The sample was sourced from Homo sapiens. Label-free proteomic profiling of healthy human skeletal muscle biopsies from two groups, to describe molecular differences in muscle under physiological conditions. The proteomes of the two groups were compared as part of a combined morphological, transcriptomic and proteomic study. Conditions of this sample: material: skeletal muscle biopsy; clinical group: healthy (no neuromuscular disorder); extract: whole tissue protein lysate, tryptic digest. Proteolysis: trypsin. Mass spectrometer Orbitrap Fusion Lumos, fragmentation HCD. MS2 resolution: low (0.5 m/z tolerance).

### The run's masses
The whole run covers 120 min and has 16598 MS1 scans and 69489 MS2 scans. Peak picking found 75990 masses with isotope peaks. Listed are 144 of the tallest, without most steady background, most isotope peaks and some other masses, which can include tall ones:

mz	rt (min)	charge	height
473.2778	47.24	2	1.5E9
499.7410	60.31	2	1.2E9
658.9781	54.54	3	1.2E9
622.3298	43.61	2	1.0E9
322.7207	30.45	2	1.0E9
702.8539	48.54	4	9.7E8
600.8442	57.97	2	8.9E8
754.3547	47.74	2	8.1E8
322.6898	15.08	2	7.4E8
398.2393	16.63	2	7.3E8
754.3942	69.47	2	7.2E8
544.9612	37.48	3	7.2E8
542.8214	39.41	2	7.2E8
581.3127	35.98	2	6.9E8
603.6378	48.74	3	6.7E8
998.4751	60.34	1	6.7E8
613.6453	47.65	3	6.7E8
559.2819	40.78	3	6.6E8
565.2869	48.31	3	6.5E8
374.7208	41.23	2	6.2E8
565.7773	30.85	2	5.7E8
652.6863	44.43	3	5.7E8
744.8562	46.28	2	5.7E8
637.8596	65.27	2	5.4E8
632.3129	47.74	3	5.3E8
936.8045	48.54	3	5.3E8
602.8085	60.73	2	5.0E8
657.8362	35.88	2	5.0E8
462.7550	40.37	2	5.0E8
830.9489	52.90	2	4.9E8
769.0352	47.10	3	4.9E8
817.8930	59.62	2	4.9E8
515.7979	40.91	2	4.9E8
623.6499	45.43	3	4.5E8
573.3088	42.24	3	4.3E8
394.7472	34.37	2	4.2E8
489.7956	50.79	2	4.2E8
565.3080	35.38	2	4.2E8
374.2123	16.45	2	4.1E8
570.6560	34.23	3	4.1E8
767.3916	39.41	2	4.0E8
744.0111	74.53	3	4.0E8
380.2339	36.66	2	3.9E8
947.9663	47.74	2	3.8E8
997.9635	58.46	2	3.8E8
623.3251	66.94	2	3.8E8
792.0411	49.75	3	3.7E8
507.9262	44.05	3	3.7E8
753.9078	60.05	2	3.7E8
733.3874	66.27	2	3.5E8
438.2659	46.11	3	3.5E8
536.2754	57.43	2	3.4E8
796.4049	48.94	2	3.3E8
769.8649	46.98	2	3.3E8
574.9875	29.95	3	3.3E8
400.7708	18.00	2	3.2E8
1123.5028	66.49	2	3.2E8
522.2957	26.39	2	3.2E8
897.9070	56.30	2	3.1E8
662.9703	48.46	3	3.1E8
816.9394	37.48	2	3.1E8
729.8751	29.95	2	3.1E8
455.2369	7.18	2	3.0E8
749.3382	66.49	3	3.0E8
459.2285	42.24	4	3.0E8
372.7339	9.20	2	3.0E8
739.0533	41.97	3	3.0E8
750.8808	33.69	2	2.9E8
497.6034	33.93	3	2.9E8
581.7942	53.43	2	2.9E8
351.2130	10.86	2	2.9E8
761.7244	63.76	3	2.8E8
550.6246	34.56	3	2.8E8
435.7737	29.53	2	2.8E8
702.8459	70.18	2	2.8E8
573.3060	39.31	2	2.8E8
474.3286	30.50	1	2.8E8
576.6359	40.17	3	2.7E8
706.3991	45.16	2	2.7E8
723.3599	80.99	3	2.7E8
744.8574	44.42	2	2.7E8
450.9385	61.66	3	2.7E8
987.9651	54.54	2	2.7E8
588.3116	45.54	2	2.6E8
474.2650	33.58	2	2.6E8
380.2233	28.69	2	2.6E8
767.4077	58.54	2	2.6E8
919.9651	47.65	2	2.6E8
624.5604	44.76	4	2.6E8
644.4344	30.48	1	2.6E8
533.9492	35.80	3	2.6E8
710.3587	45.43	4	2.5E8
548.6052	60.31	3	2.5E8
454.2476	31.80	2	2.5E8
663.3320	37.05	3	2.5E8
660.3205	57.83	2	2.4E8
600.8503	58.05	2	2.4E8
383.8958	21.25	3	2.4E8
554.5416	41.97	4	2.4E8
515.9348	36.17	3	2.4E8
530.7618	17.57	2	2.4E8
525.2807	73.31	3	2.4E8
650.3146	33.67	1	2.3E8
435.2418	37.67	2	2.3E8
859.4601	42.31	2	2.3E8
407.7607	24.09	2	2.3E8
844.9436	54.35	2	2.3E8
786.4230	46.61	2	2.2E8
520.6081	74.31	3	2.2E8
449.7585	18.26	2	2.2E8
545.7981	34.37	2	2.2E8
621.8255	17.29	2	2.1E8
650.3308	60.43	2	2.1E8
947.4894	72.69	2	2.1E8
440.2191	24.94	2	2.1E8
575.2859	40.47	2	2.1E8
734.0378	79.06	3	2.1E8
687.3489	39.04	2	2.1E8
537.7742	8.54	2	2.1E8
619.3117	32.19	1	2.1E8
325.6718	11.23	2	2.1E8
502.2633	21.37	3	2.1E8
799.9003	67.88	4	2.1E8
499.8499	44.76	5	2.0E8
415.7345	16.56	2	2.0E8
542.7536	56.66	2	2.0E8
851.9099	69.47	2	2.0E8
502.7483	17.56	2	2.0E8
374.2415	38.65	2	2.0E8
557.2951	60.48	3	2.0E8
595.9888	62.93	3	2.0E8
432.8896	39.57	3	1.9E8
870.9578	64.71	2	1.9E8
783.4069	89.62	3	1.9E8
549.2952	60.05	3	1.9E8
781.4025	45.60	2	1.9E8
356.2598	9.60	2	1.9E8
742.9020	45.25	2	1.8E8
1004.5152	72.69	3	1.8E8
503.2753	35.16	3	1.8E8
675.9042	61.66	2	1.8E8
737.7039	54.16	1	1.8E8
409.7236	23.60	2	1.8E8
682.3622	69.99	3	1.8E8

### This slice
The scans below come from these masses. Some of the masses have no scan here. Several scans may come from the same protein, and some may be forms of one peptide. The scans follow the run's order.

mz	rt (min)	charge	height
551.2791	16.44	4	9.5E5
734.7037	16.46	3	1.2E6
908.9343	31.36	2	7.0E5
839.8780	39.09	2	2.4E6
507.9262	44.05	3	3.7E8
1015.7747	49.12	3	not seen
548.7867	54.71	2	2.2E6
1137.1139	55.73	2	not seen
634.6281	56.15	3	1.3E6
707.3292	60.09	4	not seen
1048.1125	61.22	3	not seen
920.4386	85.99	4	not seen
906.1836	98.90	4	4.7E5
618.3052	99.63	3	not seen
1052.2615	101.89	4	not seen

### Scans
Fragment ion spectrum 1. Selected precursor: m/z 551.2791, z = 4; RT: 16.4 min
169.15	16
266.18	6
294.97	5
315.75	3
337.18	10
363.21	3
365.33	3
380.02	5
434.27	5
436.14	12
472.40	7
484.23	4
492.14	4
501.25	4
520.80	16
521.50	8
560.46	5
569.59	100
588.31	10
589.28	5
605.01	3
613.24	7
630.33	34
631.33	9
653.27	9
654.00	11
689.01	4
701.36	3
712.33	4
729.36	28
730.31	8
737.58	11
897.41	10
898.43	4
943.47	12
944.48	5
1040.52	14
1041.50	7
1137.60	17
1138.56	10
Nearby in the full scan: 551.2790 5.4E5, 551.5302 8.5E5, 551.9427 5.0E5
First choice: KEENEVPAPAPPPEEPSKEK
How sure: 99%
Protein: Myosin-binding protein C, slow-type (MYBPC1, Q00872)
Annotation:
169.15	16	unassigned
266.18	6	unassigned
294.97	5	unassigned
315.75	3	b5++
337.18	10	unassigned
363.21	3	unassigned
365.33	3	b6++
380.02	5	y10+++
434.27	5	unassigned
436.14	12	y12+++
472.40	7	y8++
484.23	4	b4-NH3+
492.14	4	unassigned
501.25	4	b4+
520.80	16	y9++
521.50	8	unassigned
560.46	5	y10-H2O++
569.59	100	y10++
588.31	10	y5+
589.28	5	y5+ M+1
605.01	3	y11++
613.24	7	b5-NH3+
630.33	34	b12++ or b5+
631.33	9	unassigned
653.27	9	y12++
654.00	11	unassigned
689.01	4	y13++
701.36	3	a6+
712.33	4	b6-NH3+
729.36	28	b6+
730.31	8	b6+ M+1
737.58	11	y14++
897.41	10	b8+
898.43	4	b8+ M+1
943.47	12	y8+
944.48	5	y8+ M+1
1040.52	14	y9+
1041.50	7	y9+ M+1
1137.60	17	y10+
1138.56	10	y10+ M+1

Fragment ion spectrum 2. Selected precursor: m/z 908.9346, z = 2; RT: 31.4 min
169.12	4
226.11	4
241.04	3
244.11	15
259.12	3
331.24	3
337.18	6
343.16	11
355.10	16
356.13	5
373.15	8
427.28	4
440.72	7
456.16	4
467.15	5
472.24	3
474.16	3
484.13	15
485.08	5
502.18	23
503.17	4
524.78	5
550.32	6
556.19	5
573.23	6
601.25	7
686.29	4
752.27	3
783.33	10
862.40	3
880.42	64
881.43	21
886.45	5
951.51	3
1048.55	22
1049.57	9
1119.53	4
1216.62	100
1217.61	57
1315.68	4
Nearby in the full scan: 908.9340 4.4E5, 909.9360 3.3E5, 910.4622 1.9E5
First choice: EENEVPAPAPPPEEPSK
How sure: 95%
Protein: Myosin-binding protein C, slow-type (MYBPC1, Q00872)
Annotation:
169.12	4	unassigned
226.11	4	unassigned
241.04	3	b2-H2O+
244.11	15	unassigned
259.12	3	b2+
331.24	3	y3+
337.18	6	unassigned
343.16	11	unassigned
355.10	16	b3-H2O+
356.13	5	unassigned
373.15	8	b3+
427.28	4	unassigned
440.72	7	y8++
456.16	4	unassigned
467.15	5	unassigned
472.24	3	unassigned
474.16	3	a4+
484.13	15	b4-H2O+
485.08	5	unassigned
502.18	23	b4+
503.17	4	b4+ M+1
524.78	5	y10++
550.32	6	unassigned
556.19	5	unassigned
573.23	6	a5+
601.25	7	b5+
686.29	4	y6+
752.27	3	b7-NH3+
783.33	10	y7+
862.40	3	y8-H2O+
880.42	64	y8+
881.43	21	y8+ M+1
886.45	5	unassigned
951.51	3	y9+
1048.55	22	y10+
1049.57	9	y10+ M+1
1119.53	4	y11+
1216.62	100	y12+
1217.61	57	y12+ M+1
1315.68	4	y13+

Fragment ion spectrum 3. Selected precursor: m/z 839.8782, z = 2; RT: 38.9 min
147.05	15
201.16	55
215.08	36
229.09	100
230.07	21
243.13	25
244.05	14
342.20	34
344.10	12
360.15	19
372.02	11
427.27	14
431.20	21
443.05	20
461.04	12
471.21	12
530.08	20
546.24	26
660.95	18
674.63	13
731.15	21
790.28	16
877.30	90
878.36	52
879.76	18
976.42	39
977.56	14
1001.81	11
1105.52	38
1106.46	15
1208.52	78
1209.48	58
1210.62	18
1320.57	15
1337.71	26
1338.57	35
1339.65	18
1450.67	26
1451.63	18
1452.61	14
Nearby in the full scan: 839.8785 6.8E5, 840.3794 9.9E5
First choice: VELECEVSEDDANVK
How sure: 99%
Protein: Myosin-binding protein C, slow-type (MYBPC1, Q00872)
Annotation:
147.05	15	y1+
201.16	55	a2+
215.08	36	unassigned
229.09	100	b2+
230.07	21	unassigned
243.13	25	unassigned
244.05	14	unassigned
342.20	34	b3+
344.10	12	unassigned
360.15	19	y3+
372.02	11	unassigned
427.27	14	unassigned
431.20	21	y4+
443.05	20	unassigned
461.04	12	unassigned
471.21	12	b4+
530.08	20	unassigned
546.24	26	y5+
660.95	18	unassigned
674.63	13	unassigned
731.15	21	unassigned
790.28	16	y7+
877.30	90	y8+
878.36	52	y8+ M+1
879.76	18	unassigned
976.42	39	y9+
977.56	14	y9+ M+1
1001.81	11	unassigned
1105.52	38	y10+
1106.46	15	y10+ M+1
1208.52	78	y11+
1209.48	58	y11+ M+1
1210.62	18	unassigned
1320.57	15	y12-NH3+
1337.71	26	y12+
1338.57	35	unassigned
1339.65	18	unassigned
1450.67	26	y13+
1451.63	18	y13+ M+1
1452.61	14	unassigned

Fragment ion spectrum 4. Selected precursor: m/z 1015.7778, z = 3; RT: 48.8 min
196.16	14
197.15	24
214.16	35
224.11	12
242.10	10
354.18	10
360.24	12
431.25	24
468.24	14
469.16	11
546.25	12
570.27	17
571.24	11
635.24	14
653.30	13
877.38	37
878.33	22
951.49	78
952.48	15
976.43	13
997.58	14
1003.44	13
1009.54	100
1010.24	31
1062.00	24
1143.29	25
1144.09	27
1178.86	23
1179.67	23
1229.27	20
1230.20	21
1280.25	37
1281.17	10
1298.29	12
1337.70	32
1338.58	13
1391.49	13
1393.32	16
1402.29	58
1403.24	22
Compared with scan 3, this peptide measures about 1366.57 Da heavier. Shared peaks include that scan's y3+, y4+, y5+, y8+, y9+ and y12+.
First choice: QLEDTTAYCGERVELECEVSEDDANVK
How sure: 90%
Protein: Myosin-binding protein C, slow-type (MYBPC1, Q00872)
Annotation:
196.16	14	unassigned
197.15	24	unassigned
214.16	35	a2+
224.11	12	b2-H2O+
242.10	10	b2+
354.18	10	b3-NH3+
360.24	12	y3+
431.25	24	y4+
468.24	14	b4-H2O+
469.16	11	unassigned
546.25	12	y5+
570.27	17	b5-NH3+
571.24	11	unassigned
635.24	14	unassigned
653.30	13	unassigned
877.38	37	y8+
878.33	22	y8+ M+1
951.49	78	unassigned
952.48	15	unassigned
976.43	13	y9+
997.58	14	unassigned
1003.44	13	unassigned
1009.54	100	unassigned
1010.24	31	unassigned
1062.00	24	unassigned
1143.29	25	unassigned
1144.09	27	y20++
1178.86	23	unassigned
1179.67	23	unassigned
1229.27	20	unassigned
1230.20	21	y22++
1280.25	37	y23++
1281.17	10	unassigned
1298.29	12	unassigned
1337.70	32	y12+
1338.58	13	y12+ M+1
1391.49	13	b25-H2O++
1393.32	16	unassigned
1402.29	58	y25++
1403.24	22	unassigned

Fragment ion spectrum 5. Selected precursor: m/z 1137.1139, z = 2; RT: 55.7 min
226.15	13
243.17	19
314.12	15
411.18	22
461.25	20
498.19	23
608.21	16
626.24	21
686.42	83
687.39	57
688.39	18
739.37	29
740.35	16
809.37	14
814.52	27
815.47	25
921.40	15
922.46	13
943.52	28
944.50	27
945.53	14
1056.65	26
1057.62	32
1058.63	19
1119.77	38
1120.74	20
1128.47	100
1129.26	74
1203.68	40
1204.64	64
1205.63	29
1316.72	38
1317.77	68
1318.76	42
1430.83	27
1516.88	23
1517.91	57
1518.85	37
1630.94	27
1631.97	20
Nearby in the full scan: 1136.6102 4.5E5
First choice: QNANSQLSILFIEKPQ[Deamidated]GGTVK
How sure: 60%
Alternatives: QNANSQ[Deamidated]LSILFIEKPQGGTVK (confidence 20%); QNANSQLSILFIEKPQGGTVK as its M+1 isotope (confidence 5%); QNAN[Deamidated]SQLSILFIEKPQGGTVK (confidence 5%)
Protein: Myosin-binding protein C, slow-type (MYBPC1, Q00872)
Annotation (best match):
226.15	13	b2-NH3+
243.17	19	b2+
314.12	15	b3+
411.18	22	b4-NH3+
461.25	20	y5+
498.19	23	b5-NH3+
608.21	16	unassigned
626.24	21	b6-NH3+
686.42	83	unassigned
687.39	57	y7+
688.39	18	y7+ M+1
739.37	29	b7-NH3+
740.35	16	b7-NH3+ M+1
809.37	14	unassigned
814.52	27	unassigned
815.47	25	y8+
921.40	15	unassigned
922.46	13	unassigned
943.52	28	unassigned
944.50	27	y9+
945.53	14	y9+ M+1
1056.65	26	unassigned
1057.62	32	y10+
1058.63	19	y10+ M+1
1119.77	38	unassigned
1120.74	20	unassigned
1128.47	100	parent-H2O++
1129.26	74	unassigned
1203.68	40	unassigned
1204.64	64	y11+
1205.63	29	y11+ M+1
1316.72	38	unassigned
1317.77	68	y12+
1318.76	42	y12+ M+1
1430.83	27	y13+
1516.88	23	unassigned
1517.91	57	y14+
1518.85	37	y14+ M+1
1630.94	27	y15+
1631.97	20	y15+ M+1

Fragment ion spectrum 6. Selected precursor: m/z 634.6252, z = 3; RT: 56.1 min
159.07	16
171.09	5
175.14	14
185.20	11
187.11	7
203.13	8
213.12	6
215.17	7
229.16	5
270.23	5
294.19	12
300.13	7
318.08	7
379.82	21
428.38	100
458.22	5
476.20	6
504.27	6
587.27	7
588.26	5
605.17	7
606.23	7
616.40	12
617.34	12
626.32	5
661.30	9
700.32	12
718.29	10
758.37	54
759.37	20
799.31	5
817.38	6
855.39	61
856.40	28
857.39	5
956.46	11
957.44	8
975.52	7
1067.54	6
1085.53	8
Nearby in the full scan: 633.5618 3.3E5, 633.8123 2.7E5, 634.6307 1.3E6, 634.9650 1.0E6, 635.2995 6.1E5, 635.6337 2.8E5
First choice: DSDWTLVETPPGEEQAK
How sure: 90%
Protein: a variant or close relative of Myosin-binding protein C, slow-type (MYBPC1, Q00872)
Annotation:
159.07	16	W immonium
171.09	5	unassigned
175.14	14	a2+
185.20	11	unassigned
187.11	7	unassigned
203.13	8	b2+
213.12	6	unassigned
215.17	7	unassigned
229.16	5	unassigned
270.23	5	unassigned
294.19	12	unassigned
300.13	7	b3-H2O+
318.08	7	b3+
379.82	21	y7++
428.38	100	y8++
458.22	5	y4-NH3+
476.20	6	a4+
504.27	6	b4+
587.27	7	unassigned
588.26	5	unassigned
605.17	7	b5+
606.23	7	unassigned
616.40	12	unassigned
617.34	12	unassigned
626.32	5	unassigned
661.30	9	y6+
700.32	12	b6-H2O+ or y13++
718.29	10	b6+
758.37	54	y7+
759.37	20	y7+ M+1
799.31	5	b7-H2O+
817.38	6	b7+
855.39	61	y8+
856.40	28	y8+ M+1
857.39	5	unassigned
956.46	11	y9+
957.44	8	y9+ M+1
975.52	7	unassigned
1067.54	6	y10-H2O+
1085.53	8	y10+

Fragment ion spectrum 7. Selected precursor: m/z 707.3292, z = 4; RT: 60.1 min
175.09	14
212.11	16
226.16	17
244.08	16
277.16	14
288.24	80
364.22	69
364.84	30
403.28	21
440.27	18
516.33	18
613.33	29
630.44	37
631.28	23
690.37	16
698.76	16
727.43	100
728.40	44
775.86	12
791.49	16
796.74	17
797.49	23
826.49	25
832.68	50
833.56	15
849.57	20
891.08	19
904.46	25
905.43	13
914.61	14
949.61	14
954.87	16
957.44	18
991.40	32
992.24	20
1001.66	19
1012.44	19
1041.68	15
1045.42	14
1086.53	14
First choice: DKFDSCSFDLEVHESTGTTPNIDIR
How sure: 90%
Protein: Myosin-binding protein C, slow-type (MYBPC1, Q00872)
Annotation:
175.09	14	y1+
212.11	16	unassigned
226.16	17	b2-H2O+
244.08	16	b2+
277.16	14	unassigned
288.24	80	y2+
364.22	69	y6++
364.84	30	unassigned
403.28	21	y3+
440.27	18	unassigned
516.33	18	y4+
613.33	29	y5-NH3+
630.44	37	y5+
631.28	23	unassigned
690.37	16	unassigned
698.76	16	unassigned
727.43	100	y6+
728.40	44	y6+ M+1
775.86	12	unassigned
791.49	16	unassigned
796.74	17	unassigned
797.49	23	unassigned
826.49	25	unassigned
832.68	50	unassigned
833.56	15	unassigned
849.57	20	unassigned
891.08	19	unassigned
904.46	25	y24+++
905.43	13	unassigned
914.61	14	unassigned
949.61	14	b17++
954.87	16	unassigned
957.44	18	unassigned
991.40	32	b18-NH3++ or b18-H2O++
992.24	20	unassigned
1001.66	19	unassigned
1012.44	19	unassigned
1041.68	15	b19-H2O++
1045.42	14	b9+
1086.53	14	unassigned

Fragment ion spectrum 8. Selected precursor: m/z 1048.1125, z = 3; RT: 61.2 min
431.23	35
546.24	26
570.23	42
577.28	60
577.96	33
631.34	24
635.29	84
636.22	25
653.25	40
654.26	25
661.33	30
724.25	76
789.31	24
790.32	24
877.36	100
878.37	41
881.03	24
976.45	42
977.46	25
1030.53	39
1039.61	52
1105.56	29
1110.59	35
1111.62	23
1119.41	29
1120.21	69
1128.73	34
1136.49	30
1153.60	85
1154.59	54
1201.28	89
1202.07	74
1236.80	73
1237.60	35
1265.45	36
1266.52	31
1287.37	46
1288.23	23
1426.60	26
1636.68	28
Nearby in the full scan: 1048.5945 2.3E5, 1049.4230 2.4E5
Against scan 4, the neutral mass is about 97.00 Da heavier. Recurring here: scan 4's y4+, y5+, y8+ and y9+.
First choice: [Gln->pyro-Glu]-QLEDTTAYC[Carbamidomethyl]GERVELEC[Carbamidomethyl]EVSEDDANVK
How sure: 90%
Protein: Myosin-binding protein C, slow-type (MYBPC1, Q00872)
Annotation:
431.23	35	y4+
546.24	26	y5+
570.23	42	b5+
577.28	60	unassigned
577.96	33	unassigned
631.34	24	y16+++
635.29	84	unassigned
636.22	25	unassigned
653.25	40	b6-H2O+
654.26	25	unassigned
661.33	30	y6+
724.25	76	unassigned
789.31	24	unassigned
790.32	24	y7+
877.36	100	y8+
878.37	41	y8+ M+1
881.03	24	unassigned
976.45	42	y9+
977.46	25	y9+ M+1
1030.53	39	unassigned
1039.61	52	y18++
1105.56	29	y10+
1110.59	35	unassigned
1111.62	23	unassigned
1119.41	29	y19++
1120.21	69	unassigned
1128.73	34	unassigned
1136.49	30	unassigned
1153.60	85	unassigned
1154.59	54	unassigned
1201.28	89	y20++
1202.07	74	unassigned
1236.80	73	y21++
1237.60	35	unassigned
1265.45	36	y11+
1266.52	31	y11+ M+1
1287.37	46	y22++
1288.23	23	unassigned
1426.60	26	unassigned
1636.68	28	y14+

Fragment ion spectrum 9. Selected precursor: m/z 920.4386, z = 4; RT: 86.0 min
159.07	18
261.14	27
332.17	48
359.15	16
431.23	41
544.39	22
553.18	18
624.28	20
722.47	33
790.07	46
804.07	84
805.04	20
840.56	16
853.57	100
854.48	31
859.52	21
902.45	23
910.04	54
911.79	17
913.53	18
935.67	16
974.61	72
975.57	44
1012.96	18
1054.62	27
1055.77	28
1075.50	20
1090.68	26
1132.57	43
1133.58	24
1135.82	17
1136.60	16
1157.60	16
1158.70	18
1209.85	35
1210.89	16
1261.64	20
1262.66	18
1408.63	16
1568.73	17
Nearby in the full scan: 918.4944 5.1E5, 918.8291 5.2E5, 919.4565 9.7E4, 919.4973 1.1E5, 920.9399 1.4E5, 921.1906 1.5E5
First choice: WRPPDHIGAAGLDGYVLEYC[Carbamidomethyl]FEGTEDWIVANK
How sure: 99%
Protein: a variant or close relative of Myosin-binding protein C, slow-type (MYBPC1, Q00872)
Annotation:
159.07	18	W immonium
261.14	27	y2+
332.17	48	y3+
359.15	16	unassigned
431.23	41	y4+
544.39	22	y5+
553.18	18	unassigned
624.28	20	a5+
722.47	33	b14++
790.07	46	unassigned
804.07	84	b15++
805.04	20	unassigned
840.56	16	unassigned
853.57	100	b16++
854.48	31	unassigned
859.52	21	unassigned
902.45	23	b7+
910.04	54	b17++
911.79	17	unassigned
913.53	18	unassigned
935.67	16	unassigned
974.61	72	b18++ or y8+
975.57	44	unassigned
1012.96	18	unassigned
1054.62	27	unassigned
1055.77	28	b19++
1075.50	20	y9+
1090.68	26	unassigned
1132.57	43	y10+
1133.58	24	y10+ M+1
1135.82	17	b20++
1136.60	16	unassigned
1157.60	16	unassigned
1158.70	18	b11+
1209.85	35	b21++
1210.89	16	unassigned
1261.64	20	y11+
1262.66	18	y11+ M+1
1408.63	16	y12+
1568.73	17	y13+

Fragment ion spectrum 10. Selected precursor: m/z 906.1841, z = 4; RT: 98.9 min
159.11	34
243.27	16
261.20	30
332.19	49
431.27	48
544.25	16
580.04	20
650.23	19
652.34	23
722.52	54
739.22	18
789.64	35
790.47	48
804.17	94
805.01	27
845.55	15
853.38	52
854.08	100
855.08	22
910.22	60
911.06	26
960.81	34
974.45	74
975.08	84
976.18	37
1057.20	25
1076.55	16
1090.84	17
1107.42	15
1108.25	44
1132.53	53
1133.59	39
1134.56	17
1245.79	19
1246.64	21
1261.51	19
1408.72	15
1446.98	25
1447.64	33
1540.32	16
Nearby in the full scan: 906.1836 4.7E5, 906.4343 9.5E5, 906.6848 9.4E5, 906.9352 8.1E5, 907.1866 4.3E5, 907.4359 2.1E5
Against scan 9, the neutral mass is about 57.02 Da lighter. The peaks in common include scan 9's b16++, b17++, y2+, y3+, y4+, y5+, y10+ and y12+. Moved by the same mass, divided by the ion's charge: scan 9's b20++ to 1107.42.
First choice: WRPPDHIGAAGLDGYVLEYCFEGTEDWIVANK
How sure: 99%
Protein: a variant or close relative of Myosin-binding protein C, slow-type (MYBPC1, Q00872)
Annotation:
159.11	34	W immonium
243.27	16	unassigned
261.20	30	y2+
332.19	49	y3+
431.27	48	y4+
544.25	16	y5+
580.04	20	b11++
650.23	19	b18+++
652.34	23	b5+
722.52	54	b14++
739.22	18	unassigned
789.64	35	unassigned
790.47	48	unassigned
804.17	94	b15++
805.01	27	unassigned
845.55	15	y7+
853.38	52	b16++
854.08	100	unassigned
855.08	22	unassigned
910.22	60	b17++
911.06	26	unassigned
960.81	34	unassigned
974.45	74	y8+ or b18++
975.08	84	unassigned
976.18	37	unassigned
1057.20	25	unassigned
1076.55	16	unassigned
1090.84	17	unassigned
1107.42	15	b20++
1108.25	44	unassigned
1132.53	53	y10+
1133.59	39	y10+ M+1
1134.56	17	unassigned
1245.79	19	b22++
1246.64	21	unassigned
1261.51	19	y11+ or y22++
1408.72	15	y12+
1446.98	25	b26++
1447.64	33	unassigned
1540.32	16	unassigned

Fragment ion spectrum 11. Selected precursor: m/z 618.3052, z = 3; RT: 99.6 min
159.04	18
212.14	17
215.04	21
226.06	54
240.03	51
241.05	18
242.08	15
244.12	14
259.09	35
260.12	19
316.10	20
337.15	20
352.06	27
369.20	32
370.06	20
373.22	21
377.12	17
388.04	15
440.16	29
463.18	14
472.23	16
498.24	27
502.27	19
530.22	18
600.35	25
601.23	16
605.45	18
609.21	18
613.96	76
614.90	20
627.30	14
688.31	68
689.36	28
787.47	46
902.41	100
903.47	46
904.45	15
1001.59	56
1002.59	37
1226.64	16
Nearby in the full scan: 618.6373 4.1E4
First choice: [Gln->pyro-Glu]-QQEEEPQVDVWELLK
How sure: 99%
Protein: Myosin-binding protein C, slow-type (MYBPC1, Q00872)
Annotation:
159.04	18	W immonium
212.14	17	a2+
215.04	21	unassigned
226.06	54	unassigned
240.03	51	b2+
241.05	18	unassigned
242.08	15	unassigned
244.12	14	unassigned
259.09	35	unassigned
260.12	19	y2+
316.10	20	unassigned
337.15	20	unassigned
352.06	27	b3-NH3+
369.20	32	b3+
370.06	20	unassigned
373.22	21	y3+
377.12	17	unassigned
388.04	15	unassigned
440.16	29	unassigned
463.18	14	unassigned
472.23	16	unassigned
498.24	27	b4+
502.27	19	y4+
530.22	18	unassigned
600.35	25	unassigned
601.23	16	unassigned
605.45	18	unassigned
609.21	18	b5-H2O+
613.96	76	y10++
614.90	20	unassigned
627.30	14	b5+
688.31	68	y5+
689.36	28	y5+ M+1
787.47	46	y6+
902.41	100	y7+
903.47	46	y7+ M+1
904.45	15	unassigned
1001.59	56	y8+
1002.59	37	y8+ M+1
1226.64	16	y10+

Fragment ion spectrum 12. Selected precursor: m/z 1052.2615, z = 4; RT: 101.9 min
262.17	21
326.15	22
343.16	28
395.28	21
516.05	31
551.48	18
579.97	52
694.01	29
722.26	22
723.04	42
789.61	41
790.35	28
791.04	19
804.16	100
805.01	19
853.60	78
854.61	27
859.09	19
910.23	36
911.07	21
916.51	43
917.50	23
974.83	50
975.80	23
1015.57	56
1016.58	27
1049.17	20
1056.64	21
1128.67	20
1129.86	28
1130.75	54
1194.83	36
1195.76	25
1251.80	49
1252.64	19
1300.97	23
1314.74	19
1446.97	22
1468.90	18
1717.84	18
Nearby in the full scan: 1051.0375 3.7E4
Compared with scan 9, the neutral mass is about 527.29 Da heavier. Shared peaks include that scan's b14++, b15++, b16++ and b17++.
First choice: WRPPDHIGAAGLDGYVLEYCFEGTEDWIVANKDLIDK
How sure: 90%
Protein: a variant or close relative of Myosin-binding protein C, slow-type (MYBPC1, Q00872)
Annotation:
262.17	21	y2+
326.15	22	b2-NH3+
343.16	28	b2+
395.28	21	b6++
516.05	31	b9++
551.48	18	b10++
579.97	52	b11++
694.01	29	b13++
722.26	22	b14++
723.04	42	unassigned
789.61	41	b6+
790.35	28	unassigned
791.04	19	y20-H2O+++ or y20-NH3+++
804.16	100	b15++
805.01	19	unassigned
853.60	78	b16++
854.61	27	unassigned
859.09	19	y15++
910.23	36	b17++
911.07	21	unassigned
916.51	43	y8+
917.50	23	y8+ M+1
974.83	50	b18++
975.80	23	unassigned
1015.57	56	y9+
1016.58	27	y9+ M+1
1049.17	20	unassigned
1056.64	21	unassigned
1128.67	20	y10+
1129.86	28	y19++
1130.75	54	unassigned
1194.83	36	y20++
1195.76	25	unassigned
1251.80	49	unassigned
1252.64	19	unassigned
1300.97	23	y22++
1314.74	19	y11+
1446.97	22	b26++
1468.90	18	unassigned
1717.84	18	unassigned

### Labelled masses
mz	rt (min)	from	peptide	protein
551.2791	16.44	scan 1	KEENEVPAPAPPPEEPSKEK	MYBPC1
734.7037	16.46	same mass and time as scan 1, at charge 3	KEENEVPAPAPPPEEPSKEK	MYBPC1
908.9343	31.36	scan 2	EENEVPAPAPPPEEPSK	MYBPC1
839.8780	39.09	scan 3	VELECEVSEDDANVK	MYBPC1
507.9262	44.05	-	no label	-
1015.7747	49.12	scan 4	QLEDTTAYCGERVELECEVSEDDANVK	MYBPC1
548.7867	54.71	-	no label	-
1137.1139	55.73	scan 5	QNANSQLSILFIEKPQ[Deamidated]GGTVK (modification uncertain)	MYBPC1
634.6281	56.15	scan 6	DSDWTLVETPPGEEQAK	a variant or close relative of MYBPC1
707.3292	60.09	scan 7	DKFDSCSFDLEVHESTGTTPNIDIR	MYBPC1
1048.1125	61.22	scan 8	[Gln->pyro-Glu]-QLEDTTAYC[Carbamidomethyl]GERVELEC[Carbamidomethyl]EVSEDDANVK	MYBPC1
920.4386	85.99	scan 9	WRPPDHIGAAGLDGYVLEYC[Carbamidomethyl]FEGTEDWIVANK	a variant or close relative of MYBPC1
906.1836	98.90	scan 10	WRPPDHIGAAGLDGYVLEYCFEGTEDWIVANK	a variant or close relative of MYBPC1
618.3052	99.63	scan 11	[Gln->pyro-Glu]-QQEEEPQVDVWELLK	MYBPC1
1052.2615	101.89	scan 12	WRPPDHIGAAGLDGYVLEYCFEGTEDWIVANKDLIDK	a variant or close relative of MYBPC1

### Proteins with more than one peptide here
- Scans 1, 2, 3, 4, 5, 6, 7, 8, 9, 10, 11 and 12: 10 peptides of Myosin-binding protein C, slow-type (MYBPC1, Q00872) or of its close relatives.